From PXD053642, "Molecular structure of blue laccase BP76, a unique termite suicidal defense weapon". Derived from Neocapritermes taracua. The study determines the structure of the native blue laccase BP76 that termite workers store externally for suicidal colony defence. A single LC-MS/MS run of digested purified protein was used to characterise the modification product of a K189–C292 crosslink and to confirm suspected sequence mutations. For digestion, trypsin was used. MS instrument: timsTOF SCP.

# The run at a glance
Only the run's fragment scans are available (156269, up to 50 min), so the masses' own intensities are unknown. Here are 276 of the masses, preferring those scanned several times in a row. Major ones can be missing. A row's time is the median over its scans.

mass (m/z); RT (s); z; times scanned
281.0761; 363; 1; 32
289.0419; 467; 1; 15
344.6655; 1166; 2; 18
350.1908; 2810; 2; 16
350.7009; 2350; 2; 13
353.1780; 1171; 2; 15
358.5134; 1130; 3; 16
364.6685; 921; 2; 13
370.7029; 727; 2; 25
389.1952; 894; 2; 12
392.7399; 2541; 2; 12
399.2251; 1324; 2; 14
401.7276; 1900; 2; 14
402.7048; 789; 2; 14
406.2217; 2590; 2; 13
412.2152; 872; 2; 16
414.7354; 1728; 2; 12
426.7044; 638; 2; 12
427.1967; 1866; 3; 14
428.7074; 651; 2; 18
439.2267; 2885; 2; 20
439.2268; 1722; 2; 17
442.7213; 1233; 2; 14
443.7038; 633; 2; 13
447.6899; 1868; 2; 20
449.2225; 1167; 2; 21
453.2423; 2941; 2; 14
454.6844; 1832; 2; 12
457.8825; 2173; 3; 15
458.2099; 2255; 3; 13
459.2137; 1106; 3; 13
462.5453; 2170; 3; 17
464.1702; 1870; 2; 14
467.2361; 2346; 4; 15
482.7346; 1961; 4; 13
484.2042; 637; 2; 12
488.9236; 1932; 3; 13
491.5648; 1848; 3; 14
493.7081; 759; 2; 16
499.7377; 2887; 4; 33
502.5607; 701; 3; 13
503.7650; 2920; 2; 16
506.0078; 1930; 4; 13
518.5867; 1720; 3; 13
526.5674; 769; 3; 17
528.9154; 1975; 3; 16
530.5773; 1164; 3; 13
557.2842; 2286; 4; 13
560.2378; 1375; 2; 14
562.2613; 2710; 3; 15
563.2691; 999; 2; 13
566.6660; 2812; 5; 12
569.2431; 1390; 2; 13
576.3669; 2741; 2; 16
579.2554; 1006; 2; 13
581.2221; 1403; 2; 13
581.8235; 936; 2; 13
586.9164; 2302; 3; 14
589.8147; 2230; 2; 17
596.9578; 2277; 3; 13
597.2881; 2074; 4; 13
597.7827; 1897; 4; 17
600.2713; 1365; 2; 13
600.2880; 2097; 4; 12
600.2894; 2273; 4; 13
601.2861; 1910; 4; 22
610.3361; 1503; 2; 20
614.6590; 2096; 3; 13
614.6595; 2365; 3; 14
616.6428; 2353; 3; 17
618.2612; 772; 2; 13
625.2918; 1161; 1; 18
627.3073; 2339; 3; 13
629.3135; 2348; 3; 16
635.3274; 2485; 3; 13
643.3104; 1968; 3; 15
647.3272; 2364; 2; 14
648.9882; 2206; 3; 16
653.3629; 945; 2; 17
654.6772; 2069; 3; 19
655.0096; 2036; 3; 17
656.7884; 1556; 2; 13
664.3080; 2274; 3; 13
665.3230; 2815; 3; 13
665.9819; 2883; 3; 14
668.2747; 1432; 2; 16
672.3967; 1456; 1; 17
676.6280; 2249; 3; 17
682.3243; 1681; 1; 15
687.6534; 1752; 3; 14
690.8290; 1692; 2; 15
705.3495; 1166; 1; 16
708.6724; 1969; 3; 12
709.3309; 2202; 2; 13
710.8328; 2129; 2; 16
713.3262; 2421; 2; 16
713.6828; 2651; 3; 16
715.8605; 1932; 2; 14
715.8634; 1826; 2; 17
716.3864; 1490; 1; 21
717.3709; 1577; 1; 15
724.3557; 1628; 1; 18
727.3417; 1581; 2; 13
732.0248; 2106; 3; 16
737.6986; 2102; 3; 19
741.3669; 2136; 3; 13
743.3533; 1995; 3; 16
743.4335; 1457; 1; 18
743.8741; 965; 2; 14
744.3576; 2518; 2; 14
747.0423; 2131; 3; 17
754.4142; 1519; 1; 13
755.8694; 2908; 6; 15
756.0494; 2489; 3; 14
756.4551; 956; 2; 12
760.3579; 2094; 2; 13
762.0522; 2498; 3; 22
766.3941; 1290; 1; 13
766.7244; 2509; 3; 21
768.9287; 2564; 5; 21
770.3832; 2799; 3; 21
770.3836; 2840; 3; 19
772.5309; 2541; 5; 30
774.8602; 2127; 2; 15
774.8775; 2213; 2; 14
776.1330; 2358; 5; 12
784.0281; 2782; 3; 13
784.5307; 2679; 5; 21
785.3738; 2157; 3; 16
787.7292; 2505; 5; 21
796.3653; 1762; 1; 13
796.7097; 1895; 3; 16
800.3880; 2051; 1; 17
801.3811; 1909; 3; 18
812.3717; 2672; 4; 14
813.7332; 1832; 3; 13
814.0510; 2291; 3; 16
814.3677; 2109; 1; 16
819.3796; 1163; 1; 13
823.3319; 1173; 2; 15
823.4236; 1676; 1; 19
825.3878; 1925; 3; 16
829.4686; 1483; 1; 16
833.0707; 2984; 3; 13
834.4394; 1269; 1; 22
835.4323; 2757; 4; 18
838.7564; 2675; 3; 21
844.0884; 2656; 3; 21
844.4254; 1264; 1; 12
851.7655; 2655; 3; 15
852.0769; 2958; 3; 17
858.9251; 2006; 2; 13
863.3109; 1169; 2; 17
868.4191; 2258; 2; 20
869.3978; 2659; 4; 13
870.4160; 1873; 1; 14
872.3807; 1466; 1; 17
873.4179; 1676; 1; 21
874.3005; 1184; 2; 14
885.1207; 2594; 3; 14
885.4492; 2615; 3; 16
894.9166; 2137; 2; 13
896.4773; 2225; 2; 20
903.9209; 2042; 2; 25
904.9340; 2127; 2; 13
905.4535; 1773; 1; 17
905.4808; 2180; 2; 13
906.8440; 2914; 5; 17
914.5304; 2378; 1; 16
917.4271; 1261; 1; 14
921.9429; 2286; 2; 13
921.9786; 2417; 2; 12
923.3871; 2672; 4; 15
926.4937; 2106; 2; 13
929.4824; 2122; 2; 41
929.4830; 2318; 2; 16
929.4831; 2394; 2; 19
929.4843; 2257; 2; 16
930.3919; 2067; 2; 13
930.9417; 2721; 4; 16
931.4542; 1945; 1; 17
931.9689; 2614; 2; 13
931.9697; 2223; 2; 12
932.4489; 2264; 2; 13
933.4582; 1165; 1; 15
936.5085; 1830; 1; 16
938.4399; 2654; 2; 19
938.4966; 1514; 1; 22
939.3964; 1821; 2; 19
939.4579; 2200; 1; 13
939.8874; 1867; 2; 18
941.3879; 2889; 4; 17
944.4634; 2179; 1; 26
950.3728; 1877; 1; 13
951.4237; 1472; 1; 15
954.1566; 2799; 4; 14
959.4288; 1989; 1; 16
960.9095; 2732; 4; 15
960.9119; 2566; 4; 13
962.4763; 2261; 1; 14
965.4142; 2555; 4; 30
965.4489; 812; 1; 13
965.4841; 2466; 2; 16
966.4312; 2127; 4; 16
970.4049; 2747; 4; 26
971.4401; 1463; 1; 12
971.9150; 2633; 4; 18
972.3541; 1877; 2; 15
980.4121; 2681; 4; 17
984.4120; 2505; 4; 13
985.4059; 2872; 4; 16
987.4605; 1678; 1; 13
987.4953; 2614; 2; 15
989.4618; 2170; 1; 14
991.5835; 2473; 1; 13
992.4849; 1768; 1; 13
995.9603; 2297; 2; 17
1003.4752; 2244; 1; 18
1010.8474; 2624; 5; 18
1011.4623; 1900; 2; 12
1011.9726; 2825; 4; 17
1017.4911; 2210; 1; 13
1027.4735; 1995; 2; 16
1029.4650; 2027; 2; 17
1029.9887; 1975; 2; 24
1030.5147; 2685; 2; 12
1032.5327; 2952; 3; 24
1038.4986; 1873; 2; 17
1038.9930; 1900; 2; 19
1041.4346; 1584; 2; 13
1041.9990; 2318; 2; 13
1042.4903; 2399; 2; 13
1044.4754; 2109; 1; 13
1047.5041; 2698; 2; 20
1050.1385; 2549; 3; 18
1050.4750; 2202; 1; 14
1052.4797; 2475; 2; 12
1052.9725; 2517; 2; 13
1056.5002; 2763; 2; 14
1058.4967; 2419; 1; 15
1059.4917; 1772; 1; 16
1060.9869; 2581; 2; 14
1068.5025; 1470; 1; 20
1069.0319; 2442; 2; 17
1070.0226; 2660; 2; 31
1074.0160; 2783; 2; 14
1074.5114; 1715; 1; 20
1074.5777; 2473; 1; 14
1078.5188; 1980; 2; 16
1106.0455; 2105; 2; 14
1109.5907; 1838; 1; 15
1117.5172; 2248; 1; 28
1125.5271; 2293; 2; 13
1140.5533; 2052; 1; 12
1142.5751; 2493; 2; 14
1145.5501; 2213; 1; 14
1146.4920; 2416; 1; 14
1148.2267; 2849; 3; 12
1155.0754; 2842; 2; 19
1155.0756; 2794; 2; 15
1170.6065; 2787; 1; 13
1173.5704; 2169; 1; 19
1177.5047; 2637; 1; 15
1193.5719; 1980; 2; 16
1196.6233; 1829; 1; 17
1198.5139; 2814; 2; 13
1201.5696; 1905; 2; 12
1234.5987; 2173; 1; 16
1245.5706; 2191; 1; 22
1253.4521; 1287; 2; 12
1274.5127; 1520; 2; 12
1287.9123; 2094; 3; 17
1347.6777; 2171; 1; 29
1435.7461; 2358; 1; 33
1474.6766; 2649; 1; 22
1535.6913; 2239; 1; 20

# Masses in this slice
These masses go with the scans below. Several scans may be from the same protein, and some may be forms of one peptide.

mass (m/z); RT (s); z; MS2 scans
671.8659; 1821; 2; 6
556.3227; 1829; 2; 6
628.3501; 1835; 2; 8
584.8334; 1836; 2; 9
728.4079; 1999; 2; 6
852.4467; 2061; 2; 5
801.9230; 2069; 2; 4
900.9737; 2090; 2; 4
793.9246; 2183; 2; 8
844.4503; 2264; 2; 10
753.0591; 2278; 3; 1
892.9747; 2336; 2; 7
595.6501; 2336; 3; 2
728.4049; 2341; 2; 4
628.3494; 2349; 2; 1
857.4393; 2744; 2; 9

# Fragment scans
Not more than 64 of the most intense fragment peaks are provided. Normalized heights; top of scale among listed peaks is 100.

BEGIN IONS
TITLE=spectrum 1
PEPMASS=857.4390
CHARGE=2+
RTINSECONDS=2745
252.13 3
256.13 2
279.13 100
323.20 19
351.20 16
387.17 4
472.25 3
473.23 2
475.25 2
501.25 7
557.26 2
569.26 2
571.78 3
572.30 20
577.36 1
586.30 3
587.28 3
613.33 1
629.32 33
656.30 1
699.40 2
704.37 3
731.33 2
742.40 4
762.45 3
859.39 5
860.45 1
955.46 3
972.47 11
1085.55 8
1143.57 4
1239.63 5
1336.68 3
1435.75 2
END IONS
Call: GPTMLSSGQLIGPPVPY (0.99)
Peak annotations: y2 at 279.13; y4 at 475.25; y5 at 572.30; y6 at 629.32; y7 at 742.40; b3 at 256.13; b4 at 387.17; b6 at 587.28; b8 at 731.33; b9 at 859.39; b10 at 972.47; b11 at 1085.55; b13 at 1239.63; b14 at 1336.68; b15 at 1435.75; b6-H2O at 569.26; b7-H2O at 656.30; b10-NH3 at 955.46; int(GPP) at 252.13; int(GPPV) at 351.20

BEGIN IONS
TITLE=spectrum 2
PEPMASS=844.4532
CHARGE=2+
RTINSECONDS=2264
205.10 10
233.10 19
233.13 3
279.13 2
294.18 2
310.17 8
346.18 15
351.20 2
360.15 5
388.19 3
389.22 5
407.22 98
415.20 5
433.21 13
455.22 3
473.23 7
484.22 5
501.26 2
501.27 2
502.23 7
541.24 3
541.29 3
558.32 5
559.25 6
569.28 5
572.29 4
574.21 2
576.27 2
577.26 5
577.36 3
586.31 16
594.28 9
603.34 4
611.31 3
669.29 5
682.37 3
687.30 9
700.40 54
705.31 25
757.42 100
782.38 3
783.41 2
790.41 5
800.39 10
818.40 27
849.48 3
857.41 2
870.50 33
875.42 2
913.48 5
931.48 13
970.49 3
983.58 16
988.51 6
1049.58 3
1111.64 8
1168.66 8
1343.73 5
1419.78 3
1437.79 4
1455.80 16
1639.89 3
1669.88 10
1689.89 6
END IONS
Call: TMLSSGQLIGPPVPYK (0.99)
Peak annotations: y2 at 310.17; y3 at 407.22; y5 at 603.34; y6 at 700.40; y7 at 757.42; y8 at 870.50; y9 at 983.58; y10 at 1111.64; y11 at 1168.66; y14 at 1455.80; b2 at 233.10; b3 at 346.18; b4 at 433.21; b6 at 577.26; b7 at 705.31; b8 at 818.40; b9 at 931.48; y3-H2O at 389.22; y5-NH3 at 586.31; y14-H2O at 1437.79; b4-H2O at 415.20; b5-H2O at 502.23; b6-H2O at 559.25; b7-H2O at 687.30; b8-H2O at 800.39; b9-H2O at 913.48; b10-H2O at 970.49; a2 at 205.10; a8 at 790.41; int(PPV) at 294.18; int(GPPV) at 351.20

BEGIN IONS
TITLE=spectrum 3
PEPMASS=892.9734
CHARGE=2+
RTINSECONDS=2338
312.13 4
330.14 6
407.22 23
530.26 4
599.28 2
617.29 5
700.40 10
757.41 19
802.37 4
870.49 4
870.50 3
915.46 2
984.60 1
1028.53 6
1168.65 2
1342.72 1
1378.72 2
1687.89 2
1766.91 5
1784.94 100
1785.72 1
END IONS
Compared with scan 2, the neutral mass is about 97.04 Da heavier. The peaks in common include that scan's y3, y6, y7, y8 and y11. Shifted by that mass: that scan's b2 to 330.14 (b3 here), b4 to 530.26 (b5 here), b7 to 802.37 (b8 here), b8 to 915.46 (b9 here), b9 to 1028.53 (b10 here).
Call: PTMLSSGQLIGPPVPYK (0.99)
Peak annotations: y3 at 407.22; y6 at 700.40; y7 at 757.41; y8 at 870.50; y11 at 1168.65; y13 at 1342.72; y16 at 1687.89; b3 at 330.14; b5 at 530.26; b6 at 617.29; b8 at 802.37; b9 at 915.46; b10 at 1028.53; b14 at 1378.72; b3-H2O at 312.13; b6-H2O at 599.28; precursor at 1784.94

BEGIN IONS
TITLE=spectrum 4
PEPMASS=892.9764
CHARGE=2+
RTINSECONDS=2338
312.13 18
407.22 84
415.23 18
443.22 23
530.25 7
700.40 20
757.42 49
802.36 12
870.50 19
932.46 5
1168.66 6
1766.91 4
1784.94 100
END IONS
Same precursor as scan 3 and at about the same time. Recurring here: scan 3's b5, b8, y3, y6, y7, y8 and y11.
Call: PTMLSSGQLIGPPVPYK (0.99)
Peak annotations: y3 at 407.22; y6 at 700.40; y7 at 757.42; y8 at 870.50; y11 at 1168.66; b4 at 443.22; b5 at 530.25; b8 at 802.36; b3-H2O at 312.13; a4 at 415.23; precursor at 1784.94

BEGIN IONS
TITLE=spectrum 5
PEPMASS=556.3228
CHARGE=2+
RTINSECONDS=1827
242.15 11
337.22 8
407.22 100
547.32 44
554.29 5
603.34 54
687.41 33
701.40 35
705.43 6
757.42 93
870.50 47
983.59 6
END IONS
Relative to scan 2, the neutral mass is about 576.26 Da lighter. Shared peaks include that scan's y3, y5, y7, y8 and y9.
Call: QLIGPPVPYK (0.99)
Peak annotations: y3 at 407.22; y5 at 603.34; y7 at 757.42; y8 at 870.50; y9 at 983.59; b2 at 242.15; b7 at 705.43; b3-H2O at 337.22; b7-H2O at 687.41; precursor-H2O 2+ at 547.32; int(PPVPY) at 554.29

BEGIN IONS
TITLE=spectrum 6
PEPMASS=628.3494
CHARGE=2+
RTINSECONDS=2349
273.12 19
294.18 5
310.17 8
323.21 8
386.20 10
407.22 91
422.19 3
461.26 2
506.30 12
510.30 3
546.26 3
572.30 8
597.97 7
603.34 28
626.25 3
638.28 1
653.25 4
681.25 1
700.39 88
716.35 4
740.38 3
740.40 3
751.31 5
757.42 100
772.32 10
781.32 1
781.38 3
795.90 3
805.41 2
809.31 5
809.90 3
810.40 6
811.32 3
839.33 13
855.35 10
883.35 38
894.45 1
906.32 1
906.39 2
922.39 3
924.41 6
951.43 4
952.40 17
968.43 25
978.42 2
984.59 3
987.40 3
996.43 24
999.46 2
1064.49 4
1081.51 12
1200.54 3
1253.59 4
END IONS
Against scan 5, the neutral mass is about 144.05 Da heavier. Shared peaks include scan 5's y3, y5 and y7. Shifted by that mass: scan 5's b2 to 386.20 (b4 here).
Call: SGQLIGPPVPYK (0.99)
Peak annotations: y2 at 310.17; y3 at 407.22; y4 at 506.30; y5 at 603.34; y6 at 700.39; y7 at 757.42; b3 at 273.12; b4 at 386.20; int(PPV) at 294.18

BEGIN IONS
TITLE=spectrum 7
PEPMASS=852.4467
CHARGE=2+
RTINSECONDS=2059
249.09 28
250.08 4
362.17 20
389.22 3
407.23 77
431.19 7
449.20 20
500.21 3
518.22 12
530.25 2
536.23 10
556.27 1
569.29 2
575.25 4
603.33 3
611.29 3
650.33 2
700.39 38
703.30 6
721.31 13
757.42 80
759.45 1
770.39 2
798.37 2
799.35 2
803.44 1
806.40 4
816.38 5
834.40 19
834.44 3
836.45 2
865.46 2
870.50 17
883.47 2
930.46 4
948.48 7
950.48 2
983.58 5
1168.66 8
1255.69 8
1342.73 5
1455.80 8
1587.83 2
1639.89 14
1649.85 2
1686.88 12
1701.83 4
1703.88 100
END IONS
Against scan 2, the neutral mass is about 15.99 Da heavier. The peaks in common include scan 2's y3, y5, y6, y7, y8, y9, y11 and y14. Shifted by that mass: that scan's b2 to 249.09, b3 to 362.17, b4 to 449.20, b7 to 721.31, b8 to 834.40.
Call: TM(ox)LSSGQLIGPPVPYK (0.99)
Peak annotations: y3 at 407.23; y5 at 603.33; y6 at 700.39; y7 at 757.42; y8 at 870.50; y9 at 983.58; y11 at 1168.66; y12 at 1255.69; y13 at 1342.73; y14 at 1455.80; b2 at 249.09; b3 at 362.17; b4 at 449.20; b5 at 536.23; b7 at 721.31; b8 at 834.40; y3-H2O at 389.22; b4-H2O at 431.19; b5-H2O at 518.22; b6-H2O at 575.25; b7-H2O at 703.30; b8-CH4SO at 770.39; b8-H2O at 816.38; b9-CH4SO at 883.47; b9-NH3 at 930.46; a8 at 806.40; precursor at 1703.88

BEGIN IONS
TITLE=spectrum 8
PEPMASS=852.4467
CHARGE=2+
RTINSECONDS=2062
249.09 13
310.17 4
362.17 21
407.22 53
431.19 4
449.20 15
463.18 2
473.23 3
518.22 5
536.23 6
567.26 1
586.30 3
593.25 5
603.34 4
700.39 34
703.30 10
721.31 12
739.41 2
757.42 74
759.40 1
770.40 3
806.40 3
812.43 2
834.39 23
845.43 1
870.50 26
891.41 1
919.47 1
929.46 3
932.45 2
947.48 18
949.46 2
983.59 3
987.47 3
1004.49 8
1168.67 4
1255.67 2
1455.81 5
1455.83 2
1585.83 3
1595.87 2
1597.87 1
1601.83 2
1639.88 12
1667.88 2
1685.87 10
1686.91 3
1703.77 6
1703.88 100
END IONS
Same precursor as scan 7 and at about the same time. Shared peaks include scan 7's y5, y6, y7, y8, y9, y11, y12 and y14.
Call: TM(ox)LSSGQLIGPPVPYK (0.99)
Peak annotations: y2 at 310.17; y3 at 407.22; y5 at 603.34; y6 at 700.39; y7 at 757.42; y8 at 870.50; y9 at 983.59; y11 at 1168.67; y12 at 1255.67; y14 at 1455.83; b2 at 249.09; b3 at 362.17; b4 at 449.20; b5 at 536.23; b6 at 593.25; b7 at 721.31; b8 at 834.39; b9 at 947.48; b10 at 1004.49; y15-NH3 at 1585.83; b4-H2O at 431.19; b5-H2O at 518.22; b7-H2O at 703.30; b8-CH4SO at 770.40; b9-H2O at 929.46; b10-NH3 at 987.47; a8 at 806.40; precursor at 1703.88

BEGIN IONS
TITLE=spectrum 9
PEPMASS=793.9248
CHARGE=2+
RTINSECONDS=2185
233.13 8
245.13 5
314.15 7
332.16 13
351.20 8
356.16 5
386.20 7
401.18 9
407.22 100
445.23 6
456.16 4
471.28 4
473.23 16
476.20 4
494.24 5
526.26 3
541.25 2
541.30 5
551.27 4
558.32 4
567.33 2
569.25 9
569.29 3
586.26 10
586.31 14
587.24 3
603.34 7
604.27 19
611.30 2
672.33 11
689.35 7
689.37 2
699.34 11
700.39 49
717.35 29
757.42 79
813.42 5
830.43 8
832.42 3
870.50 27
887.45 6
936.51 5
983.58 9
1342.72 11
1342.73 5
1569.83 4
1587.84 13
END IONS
Relative to scan 2, the neutral mass is about 101.06 Da lighter. The peaks in common include that scan's y3, y5, y6, y7, y8 and y9. Shifted by that mass: scan 2's b6 to 476.20 (b5 here), b7 to 604.27 (b6 here), b8 to 717.35 (b7 here), b9 to 830.43 (b8 here).
Call: MLSSGQLIGPPVPYK (0.99)
Peak annotations: y3 at 407.22; y5 at 603.34; y6 at 700.39; y7 at 757.42; y8 at 870.50; y9 at 983.58; y13 at 1342.73; b2 at 245.13; b3 at 332.16; b5 at 476.20; b6 at 604.27; b7 at 717.35; b8 at 830.43; b9 at 887.45; y5-NH3 at 586.31; b3-H2O at 314.15; b4-H2O at 401.18; b6-H2O at 586.26; b6-NH3 at 587.24; b7-H2O at 699.34; b8-NH3 at 813.42; int(GPPV) at 351.20; int(SGQL) at 386.20

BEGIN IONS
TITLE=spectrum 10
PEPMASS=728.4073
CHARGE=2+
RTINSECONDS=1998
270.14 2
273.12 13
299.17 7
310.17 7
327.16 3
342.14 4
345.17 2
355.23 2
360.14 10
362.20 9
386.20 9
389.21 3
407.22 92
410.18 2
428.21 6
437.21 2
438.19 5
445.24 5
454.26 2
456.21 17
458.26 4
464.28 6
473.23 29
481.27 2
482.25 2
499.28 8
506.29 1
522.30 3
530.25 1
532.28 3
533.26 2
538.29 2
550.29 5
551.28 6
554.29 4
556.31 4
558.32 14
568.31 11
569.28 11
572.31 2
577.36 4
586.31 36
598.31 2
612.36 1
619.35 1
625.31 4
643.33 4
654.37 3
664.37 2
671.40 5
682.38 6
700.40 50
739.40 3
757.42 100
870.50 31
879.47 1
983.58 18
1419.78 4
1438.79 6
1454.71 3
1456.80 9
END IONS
Relative to scan 9, this peptide measures about 131.04 Da lighter. Shared peaks include scan 9's y3, y6, y7, y8 and y9. Shifted by that mass: that scan's b5 to 345.17 (b4 here), b6 to 473.23 (b5 here), b7 to 586.31 (b6 here).
Call: LSSGQLIGPPVPYK (0.99)
Peak annotations: y2 at 310.17; y3 at 407.22; y4 at 506.29; y6 at 700.40; y7 at 757.42; y8 at 870.50; y9 at 983.58; b4 at 345.17; b5 at 473.23; b6 at 586.31; y3-H2O at 389.21; y12-H2O 2+ at 619.35; b3-H2O at 270.14; b4-H2O at 327.16; b5-NH3 at 456.21; b6-H2O at 568.31; b6-NH3 at 569.28; a5 at 445.24; a6 at 558.32; int(SGQ) at 273.12; int(GQL) at 299.17; int(QLI) at 355.23; int(SSGQ) at 360.14; int(SGQL) at 386.20; int(PPVPY) at 554.29

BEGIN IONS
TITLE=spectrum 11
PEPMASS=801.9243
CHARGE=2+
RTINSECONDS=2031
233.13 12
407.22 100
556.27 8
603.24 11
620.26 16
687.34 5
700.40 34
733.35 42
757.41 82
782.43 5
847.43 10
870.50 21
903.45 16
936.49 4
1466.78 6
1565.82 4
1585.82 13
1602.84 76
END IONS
Relative to scan 9, this peptide measures about 16.00 Da heavier. Recurring here: scan 9's y3, y6, y7 and y8. Shifted by that mass: scan 9's b6 to 620.26, b7 to 733.35, b9 to 903.45.
Call: M(ox)LSSGQLIGPPVPYK (0.90)
Peak annotations: y3 at 407.22; y6 at 700.40; y7 at 757.41; y8 at 870.50; b6 at 620.26; b7 at 733.35; b9 at 903.45; b6-CH4SO at 556.27; b6-NH3 at 603.24; b8-CH4SO at 782.43; a2 at 233.13; precursor at 1602.84

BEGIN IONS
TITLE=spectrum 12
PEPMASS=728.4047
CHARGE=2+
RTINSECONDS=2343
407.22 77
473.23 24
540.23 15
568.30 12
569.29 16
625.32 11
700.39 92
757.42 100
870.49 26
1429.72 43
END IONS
The same precursor as scan 10, but 6 min later. Shared peaks include scan 10's b5, y3, y6, y7 and y8.
Call: LSSGQLIGPPVPYK (0.90)
Peak annotations: y3 at 407.22; y6 at 700.39; y7 at 757.42; y8 at 870.49; b5 at 473.23; b6-H2O at 568.30; b6-NH3 at 569.29

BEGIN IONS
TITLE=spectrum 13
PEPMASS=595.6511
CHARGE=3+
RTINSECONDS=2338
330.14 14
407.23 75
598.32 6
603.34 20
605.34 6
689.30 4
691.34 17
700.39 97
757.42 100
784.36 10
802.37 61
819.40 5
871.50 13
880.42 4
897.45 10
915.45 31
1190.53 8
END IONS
The same neutral mass as scan 3, at another charge and at about the same time. Recurring here: that scan's b3, b8, b9, y3, y6 and y7.
Call: PTMLSSGQLIGPPVPYK (0.90)
Peak annotations: y3 at 407.23; y5 at 603.34; y6 at 700.39; y7 at 757.42; b3 at 330.14; b8 at 802.37; b9 at 915.45; b8-H2O at 784.36; b9-H2O at 897.45

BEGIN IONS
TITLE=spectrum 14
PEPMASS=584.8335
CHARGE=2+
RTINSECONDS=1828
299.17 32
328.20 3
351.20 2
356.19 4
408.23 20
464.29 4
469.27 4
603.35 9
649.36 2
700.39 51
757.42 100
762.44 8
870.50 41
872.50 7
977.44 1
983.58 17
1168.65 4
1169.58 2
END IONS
Against scan 5, the neutral mass is about 57.02 Da heavier. The peaks in common include scan 5's y5, y7, y8 and y9. Shifted by that mass: scan 5's b2 to 299.17 (b3 here), b7 to 762.44 (b8 here).
Call: GQLIGPPVPYK (0.99)
Peak annotations: y5 at 603.35; y6 at 700.39; y7 at 757.42; y8 at 870.50; y9 at 983.58; b3 at 299.17; b5 at 469.27; b8 at 762.44; int(GPPV) at 351.20

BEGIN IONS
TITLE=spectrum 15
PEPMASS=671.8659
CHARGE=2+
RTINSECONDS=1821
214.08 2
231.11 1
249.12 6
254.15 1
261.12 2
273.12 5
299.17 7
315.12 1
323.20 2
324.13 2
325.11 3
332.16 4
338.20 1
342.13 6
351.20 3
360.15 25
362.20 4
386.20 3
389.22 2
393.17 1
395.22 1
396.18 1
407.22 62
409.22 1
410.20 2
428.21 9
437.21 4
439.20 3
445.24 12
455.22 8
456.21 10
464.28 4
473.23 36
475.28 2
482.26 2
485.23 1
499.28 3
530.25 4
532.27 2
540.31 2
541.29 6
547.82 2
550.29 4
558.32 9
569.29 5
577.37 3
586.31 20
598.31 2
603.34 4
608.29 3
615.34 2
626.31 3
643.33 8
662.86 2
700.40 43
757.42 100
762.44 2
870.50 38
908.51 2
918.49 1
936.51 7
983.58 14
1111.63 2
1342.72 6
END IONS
Compared with scan 6, this peptide measures about 87.03 Da heavier. Recurring here: that scan's y3, y5, y6 and y7. Moved by the same mass: scan 6's b3 to 360.15 (b4 here), b4 to 473.23 (b5 here).
Call: SSGQLIGPPVPYK (0.99)
Peak annotations: y3 at 407.22; y5 at 603.34; y6 at 700.40; y7 at 757.42; y8 at 870.50; y9 at 983.58; y10 at 1111.63; b4 at 360.15; b5 at 473.23; b6 at 586.31; b7 at 643.33; b10 at 936.51; y3-H2O at 389.22; b3-H2O at 214.08; b4-H2O at 342.13; b5-H2O at 455.22; b5-NH3 at 456.21; b6-NH3 at 569.29; b7-NH3 at 626.31; b10-H2O at 918.49; a4 at 332.16; a5 at 445.24; a6 at 558.32; a7 at 615.34; a10 at 908.51; precursor-H2O 2+ at 662.86; precursor at 1342.72; int(PY) at 261.12; int(SGQ) at 273.12; int(GQL) at 299.17; int(GPPV) at 351.20; int(SGQL) at 386.20

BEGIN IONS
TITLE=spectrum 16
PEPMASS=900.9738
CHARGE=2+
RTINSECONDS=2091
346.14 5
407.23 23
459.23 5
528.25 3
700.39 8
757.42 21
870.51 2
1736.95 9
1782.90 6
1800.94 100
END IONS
Against scan 4, this peptide measures about 15.99 Da heavier. Shared peaks include scan 4's y3, y6 and y7. Moved by the same mass: scan 4's b4 to 459.23.
Call: PTM(ox)LSSGQLIGPPVPYK (0.90)
Peak annotations: y3 at 407.23; y6 at 700.39; y7 at 757.42; b3 at 346.14; b4 at 459.23; b5-H2O at 528.25; precursor at 1800.94

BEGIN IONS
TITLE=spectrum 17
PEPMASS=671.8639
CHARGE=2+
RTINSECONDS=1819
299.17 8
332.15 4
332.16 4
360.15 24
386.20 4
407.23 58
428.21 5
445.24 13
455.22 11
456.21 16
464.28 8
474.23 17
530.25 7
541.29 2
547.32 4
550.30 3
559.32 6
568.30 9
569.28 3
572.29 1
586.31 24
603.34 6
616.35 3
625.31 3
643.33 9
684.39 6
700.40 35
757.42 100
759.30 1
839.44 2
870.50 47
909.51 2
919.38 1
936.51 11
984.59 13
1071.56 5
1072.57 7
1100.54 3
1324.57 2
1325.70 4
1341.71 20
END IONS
The same precursor as scan 15 and at about the same time. Recurring here: scan 15's b6, b7, b10, y3, y5, y6, y7 and y8.
Call: SSGQLIGPPVPYK (0.99)
Peak annotations: y3 at 407.23; y5 at 603.34; y6 at 700.40; y7 at 757.42; y8 at 870.50; b4 at 360.15; b6 at 586.31; b7 at 643.33; b10 at 936.51; b5-H2O at 455.22; b5-NH3 at 456.21; b6-H2O at 568.30; b6-NH3 at 569.28; a4 at 332.15; int(GQL) at 299.17

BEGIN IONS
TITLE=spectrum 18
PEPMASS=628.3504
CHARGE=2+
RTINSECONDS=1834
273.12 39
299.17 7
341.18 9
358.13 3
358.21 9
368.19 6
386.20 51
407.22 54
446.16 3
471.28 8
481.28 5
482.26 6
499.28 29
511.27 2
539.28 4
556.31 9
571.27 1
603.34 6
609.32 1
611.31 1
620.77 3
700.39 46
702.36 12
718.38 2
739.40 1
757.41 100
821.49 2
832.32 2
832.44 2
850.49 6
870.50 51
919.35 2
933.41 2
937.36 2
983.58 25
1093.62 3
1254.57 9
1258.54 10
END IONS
Same precursor as scan 6, but 9 min earlier. Recurring here: scan 6's b3, b4, y3, y5, y6 and y7.
Call: SGQLIGPPVPYK (0.99)
Peak annotations: y3 at 407.22; y5 at 603.34; y6 at 700.39; y7 at 757.41; y8 at 870.50; y9 at 983.58; b3 at 273.12; b4 at 386.20; b5 at 499.28; b6 at 556.31; b4-H2O at 368.19; b5-H2O at 481.28; b5-NH3 at 482.26; b6-NH3 at 539.28; b9-NH3 at 832.44; a4 at 358.21; int(GQL) at 299.17

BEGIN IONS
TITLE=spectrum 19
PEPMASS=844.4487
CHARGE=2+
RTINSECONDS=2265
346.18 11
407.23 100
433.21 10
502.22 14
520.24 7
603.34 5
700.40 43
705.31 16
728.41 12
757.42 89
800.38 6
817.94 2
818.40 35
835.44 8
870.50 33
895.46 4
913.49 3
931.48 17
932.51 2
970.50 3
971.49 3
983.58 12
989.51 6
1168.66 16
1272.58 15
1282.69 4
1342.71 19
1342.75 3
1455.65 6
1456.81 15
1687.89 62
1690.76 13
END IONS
The same precursor as scan 2 and at about the same time. Recurring here: that scan's b9, y3, y5, y6, y7, y8, y9 and y11.
Call: TMLSSGQLIGPPVPYK (0.99)
Peak annotations: y3 at 407.23; y5 at 603.34; y6 at 700.40; y7 at 757.42; y8 at 870.50; y9 at 983.58; y11 at 1168.66; y13 at 1342.71; y14 2+ at 728.41; b3 at 346.18; b4 at 433.21; b5 at 520.24; b7 at 705.31; b8 at 818.40; b9 at 931.48; b5-H2O at 502.22; b8-H2O at 800.38; b9-H2O at 913.49; b10-H2O at 970.50; precursor-H2O 2+ at 835.44; precursor at 1687.89

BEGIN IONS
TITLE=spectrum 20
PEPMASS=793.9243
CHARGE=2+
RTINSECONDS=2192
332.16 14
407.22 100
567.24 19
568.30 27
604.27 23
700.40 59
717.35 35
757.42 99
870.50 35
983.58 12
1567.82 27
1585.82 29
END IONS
Same precursor as scan 9 and at about the same time. Shared peaks include that scan's b3, b6, b7, y3, y6, y7, y8 and y9.
Call: MLSSGQLIGPPVPYK (0.90)
Peak annotations: y3 at 407.22; y6 at 700.40; y7 at 757.42; y8 at 870.50; y9 at 983.58; b3 at 332.16; b6 at 604.27; b7 at 717.35

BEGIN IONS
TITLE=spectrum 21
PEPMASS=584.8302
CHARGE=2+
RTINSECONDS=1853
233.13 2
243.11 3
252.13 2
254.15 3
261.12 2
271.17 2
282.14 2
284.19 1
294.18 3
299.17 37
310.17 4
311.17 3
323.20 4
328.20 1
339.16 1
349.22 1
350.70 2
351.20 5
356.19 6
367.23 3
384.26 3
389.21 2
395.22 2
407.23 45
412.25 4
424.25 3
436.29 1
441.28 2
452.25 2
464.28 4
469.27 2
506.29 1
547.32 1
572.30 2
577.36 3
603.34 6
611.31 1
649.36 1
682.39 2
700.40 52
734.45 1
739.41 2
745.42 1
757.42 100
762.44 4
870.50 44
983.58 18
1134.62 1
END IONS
The same precursor as scan 14 and at about the same time. Shared peaks include that scan's b3, b5, b8, y5, y6, y7, y8 and y9.
Call: GQLIGPPVPYK (0.99)
Peak annotations: y2 at 310.17; y3 at 407.23; y4 at 506.29; y5 at 603.34; y6 at 700.40; y6 2+ at 350.70; y7 at 757.42; y8 at 870.50; y9 at 983.58; b3 at 299.17; b4 at 412.25; b5 at 469.27; b8 at 762.44; y3-H2O at 389.21; b3-NH3 at 282.14; b4-NH3 at 395.22; b5-NH3 at 452.25; b8-NH3 at 745.42; a3 at 271.17; a4 at 384.26; a5 at 441.28; a8 at 734.45; int(PY-CO) at 233.13; int(GPP) at 252.13; int(PY) at 261.12; int(LIG) at 284.19; int(PPV) at 294.18; int(GPPV) at 351.20

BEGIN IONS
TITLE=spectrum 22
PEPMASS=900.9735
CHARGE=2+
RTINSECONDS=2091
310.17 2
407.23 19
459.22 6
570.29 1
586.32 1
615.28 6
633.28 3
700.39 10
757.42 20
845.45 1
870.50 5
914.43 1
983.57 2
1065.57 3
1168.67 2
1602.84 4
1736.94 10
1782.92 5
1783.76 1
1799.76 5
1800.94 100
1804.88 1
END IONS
Same precursor as scan 16 and at about the same time. The peaks in common include scan 16's b4, y3, y6 and y7.
Call: PTM(ox)LSSGQLIGPPVPYK (0.90)
Peak annotations: y2 at 310.17; y3 at 407.23; y6 at 700.39; y7 at 757.42; y8 at 870.50; y9 at 983.57; y11 at 1168.67; y15 at 1602.84; b4 at 459.22; b6 at 633.28; y5-NH3 at 586.32; b6-H2O at 615.28; b9-NH3 at 914.43; precursor at 1800.94

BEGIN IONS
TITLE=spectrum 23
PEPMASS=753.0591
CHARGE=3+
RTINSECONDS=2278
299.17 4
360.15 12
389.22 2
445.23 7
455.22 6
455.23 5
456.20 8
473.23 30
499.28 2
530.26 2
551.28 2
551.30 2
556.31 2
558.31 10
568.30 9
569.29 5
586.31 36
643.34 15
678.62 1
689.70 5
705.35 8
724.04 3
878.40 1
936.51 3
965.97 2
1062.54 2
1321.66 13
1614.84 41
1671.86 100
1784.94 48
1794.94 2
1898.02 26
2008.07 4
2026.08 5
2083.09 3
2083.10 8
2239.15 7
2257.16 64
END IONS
Compared with scan 15, the neutral mass is about 914.44 Da heavier. The peaks in common include scan 15's b4, b5, b6, b7 and b10. Shifted by that mass: scan 15's y3 to 1321.66 (y11 here), y6 to 1614.84 (y14 here), y7 to 1671.86 (y15 here), y8 to 1784.94 (y16 here), y9 to 1898.02 (y17 here).
Call: SSGQLIGPPVPYKEVWVESGK (0.90)
Peak annotations: y6 at 705.35; y11 at 1321.66; y14 at 1614.84; y15 at 1671.86; y16 at 1784.94; y17 at 1898.02; y18 at 2026.08; y19 at 2083.10; b4 at 360.15; b5 at 473.23; b6 at 586.31; b7 at 643.34; b10 at 936.51; y18-H2O at 2008.07; b5-H2O at 455.23; b5-NH3 at 456.20; b6-H2O at 568.30; b6-NH3 at 569.29; a5 at 445.23; precursor at 2257.16; int(GQL) at 299.17; int(PYK) at 389.22

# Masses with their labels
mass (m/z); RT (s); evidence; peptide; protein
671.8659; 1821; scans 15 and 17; SSGQLIGPPVPYK; Laccase BP76 (A0A0S3AND7)
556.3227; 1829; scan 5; QLIGPPVPYK; Laccase BP76 (A0A0S3AND7)
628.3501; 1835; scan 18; SGQLIGPPVPYK; Laccase BP76 (A0A0S3AND7)
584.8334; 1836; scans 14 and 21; GQLIGPPVPYK; Laccase BP76 (A0A0S3AND7)
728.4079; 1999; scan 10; LSSGQLIGPPVPYK; Laccase BP76 (A0A0S3AND7)
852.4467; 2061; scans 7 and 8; TM(ox)LSSGQLIGPPVPYK; Laccase BP76 (A0A0S3AND7)
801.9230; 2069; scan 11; M(ox)LSSGQLIGPPVPYK; Laccase BP76 (A0A0S3AND7)
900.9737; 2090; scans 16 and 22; PTM(ox)LSSGQLIGPPVPYK; Laccase BP76 (A0A0S3AND7)
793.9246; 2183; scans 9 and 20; MLSSGQLIGPPVPYK; Laccase BP76 (A0A0S3AND7)
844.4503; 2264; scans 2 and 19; TMLSSGQLIGPPVPYK; Laccase BP76 (A0A0S3AND7)
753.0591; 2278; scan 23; SSGQLIGPPVPYKEVWVESGK; Laccase BP76 (A0A0S3AND7)
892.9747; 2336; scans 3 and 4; PTMLSSGQLIGPPVPYK; Laccase BP76 (A0A0S3AND7)
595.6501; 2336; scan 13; PTMLSSGQLIGPPVPYK; Laccase BP76 (A0A0S3AND7)
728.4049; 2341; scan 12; LSSGQLIGPPVPYK; Laccase BP76 (A0A0S3AND7)
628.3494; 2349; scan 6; SGQLIGPPVPYK; Laccase BP76 (A0A0S3AND7)
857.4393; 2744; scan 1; GPTMLSSGQLIGPPVPY; Laccase BP76 (A0A0S3AND7)

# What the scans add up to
- Scans 1, 2, 3, 4, 5, 6, 7, 8, 9, 10, 11, 12, 13, 14, 15, 16, 17, 18, 19, 20, 21, 22 and 23: 10 peptides of Laccase BP76 (A0A0S3AND7, Neocapritermes taracua). These scans cover residues 256-281 of its 657 residues.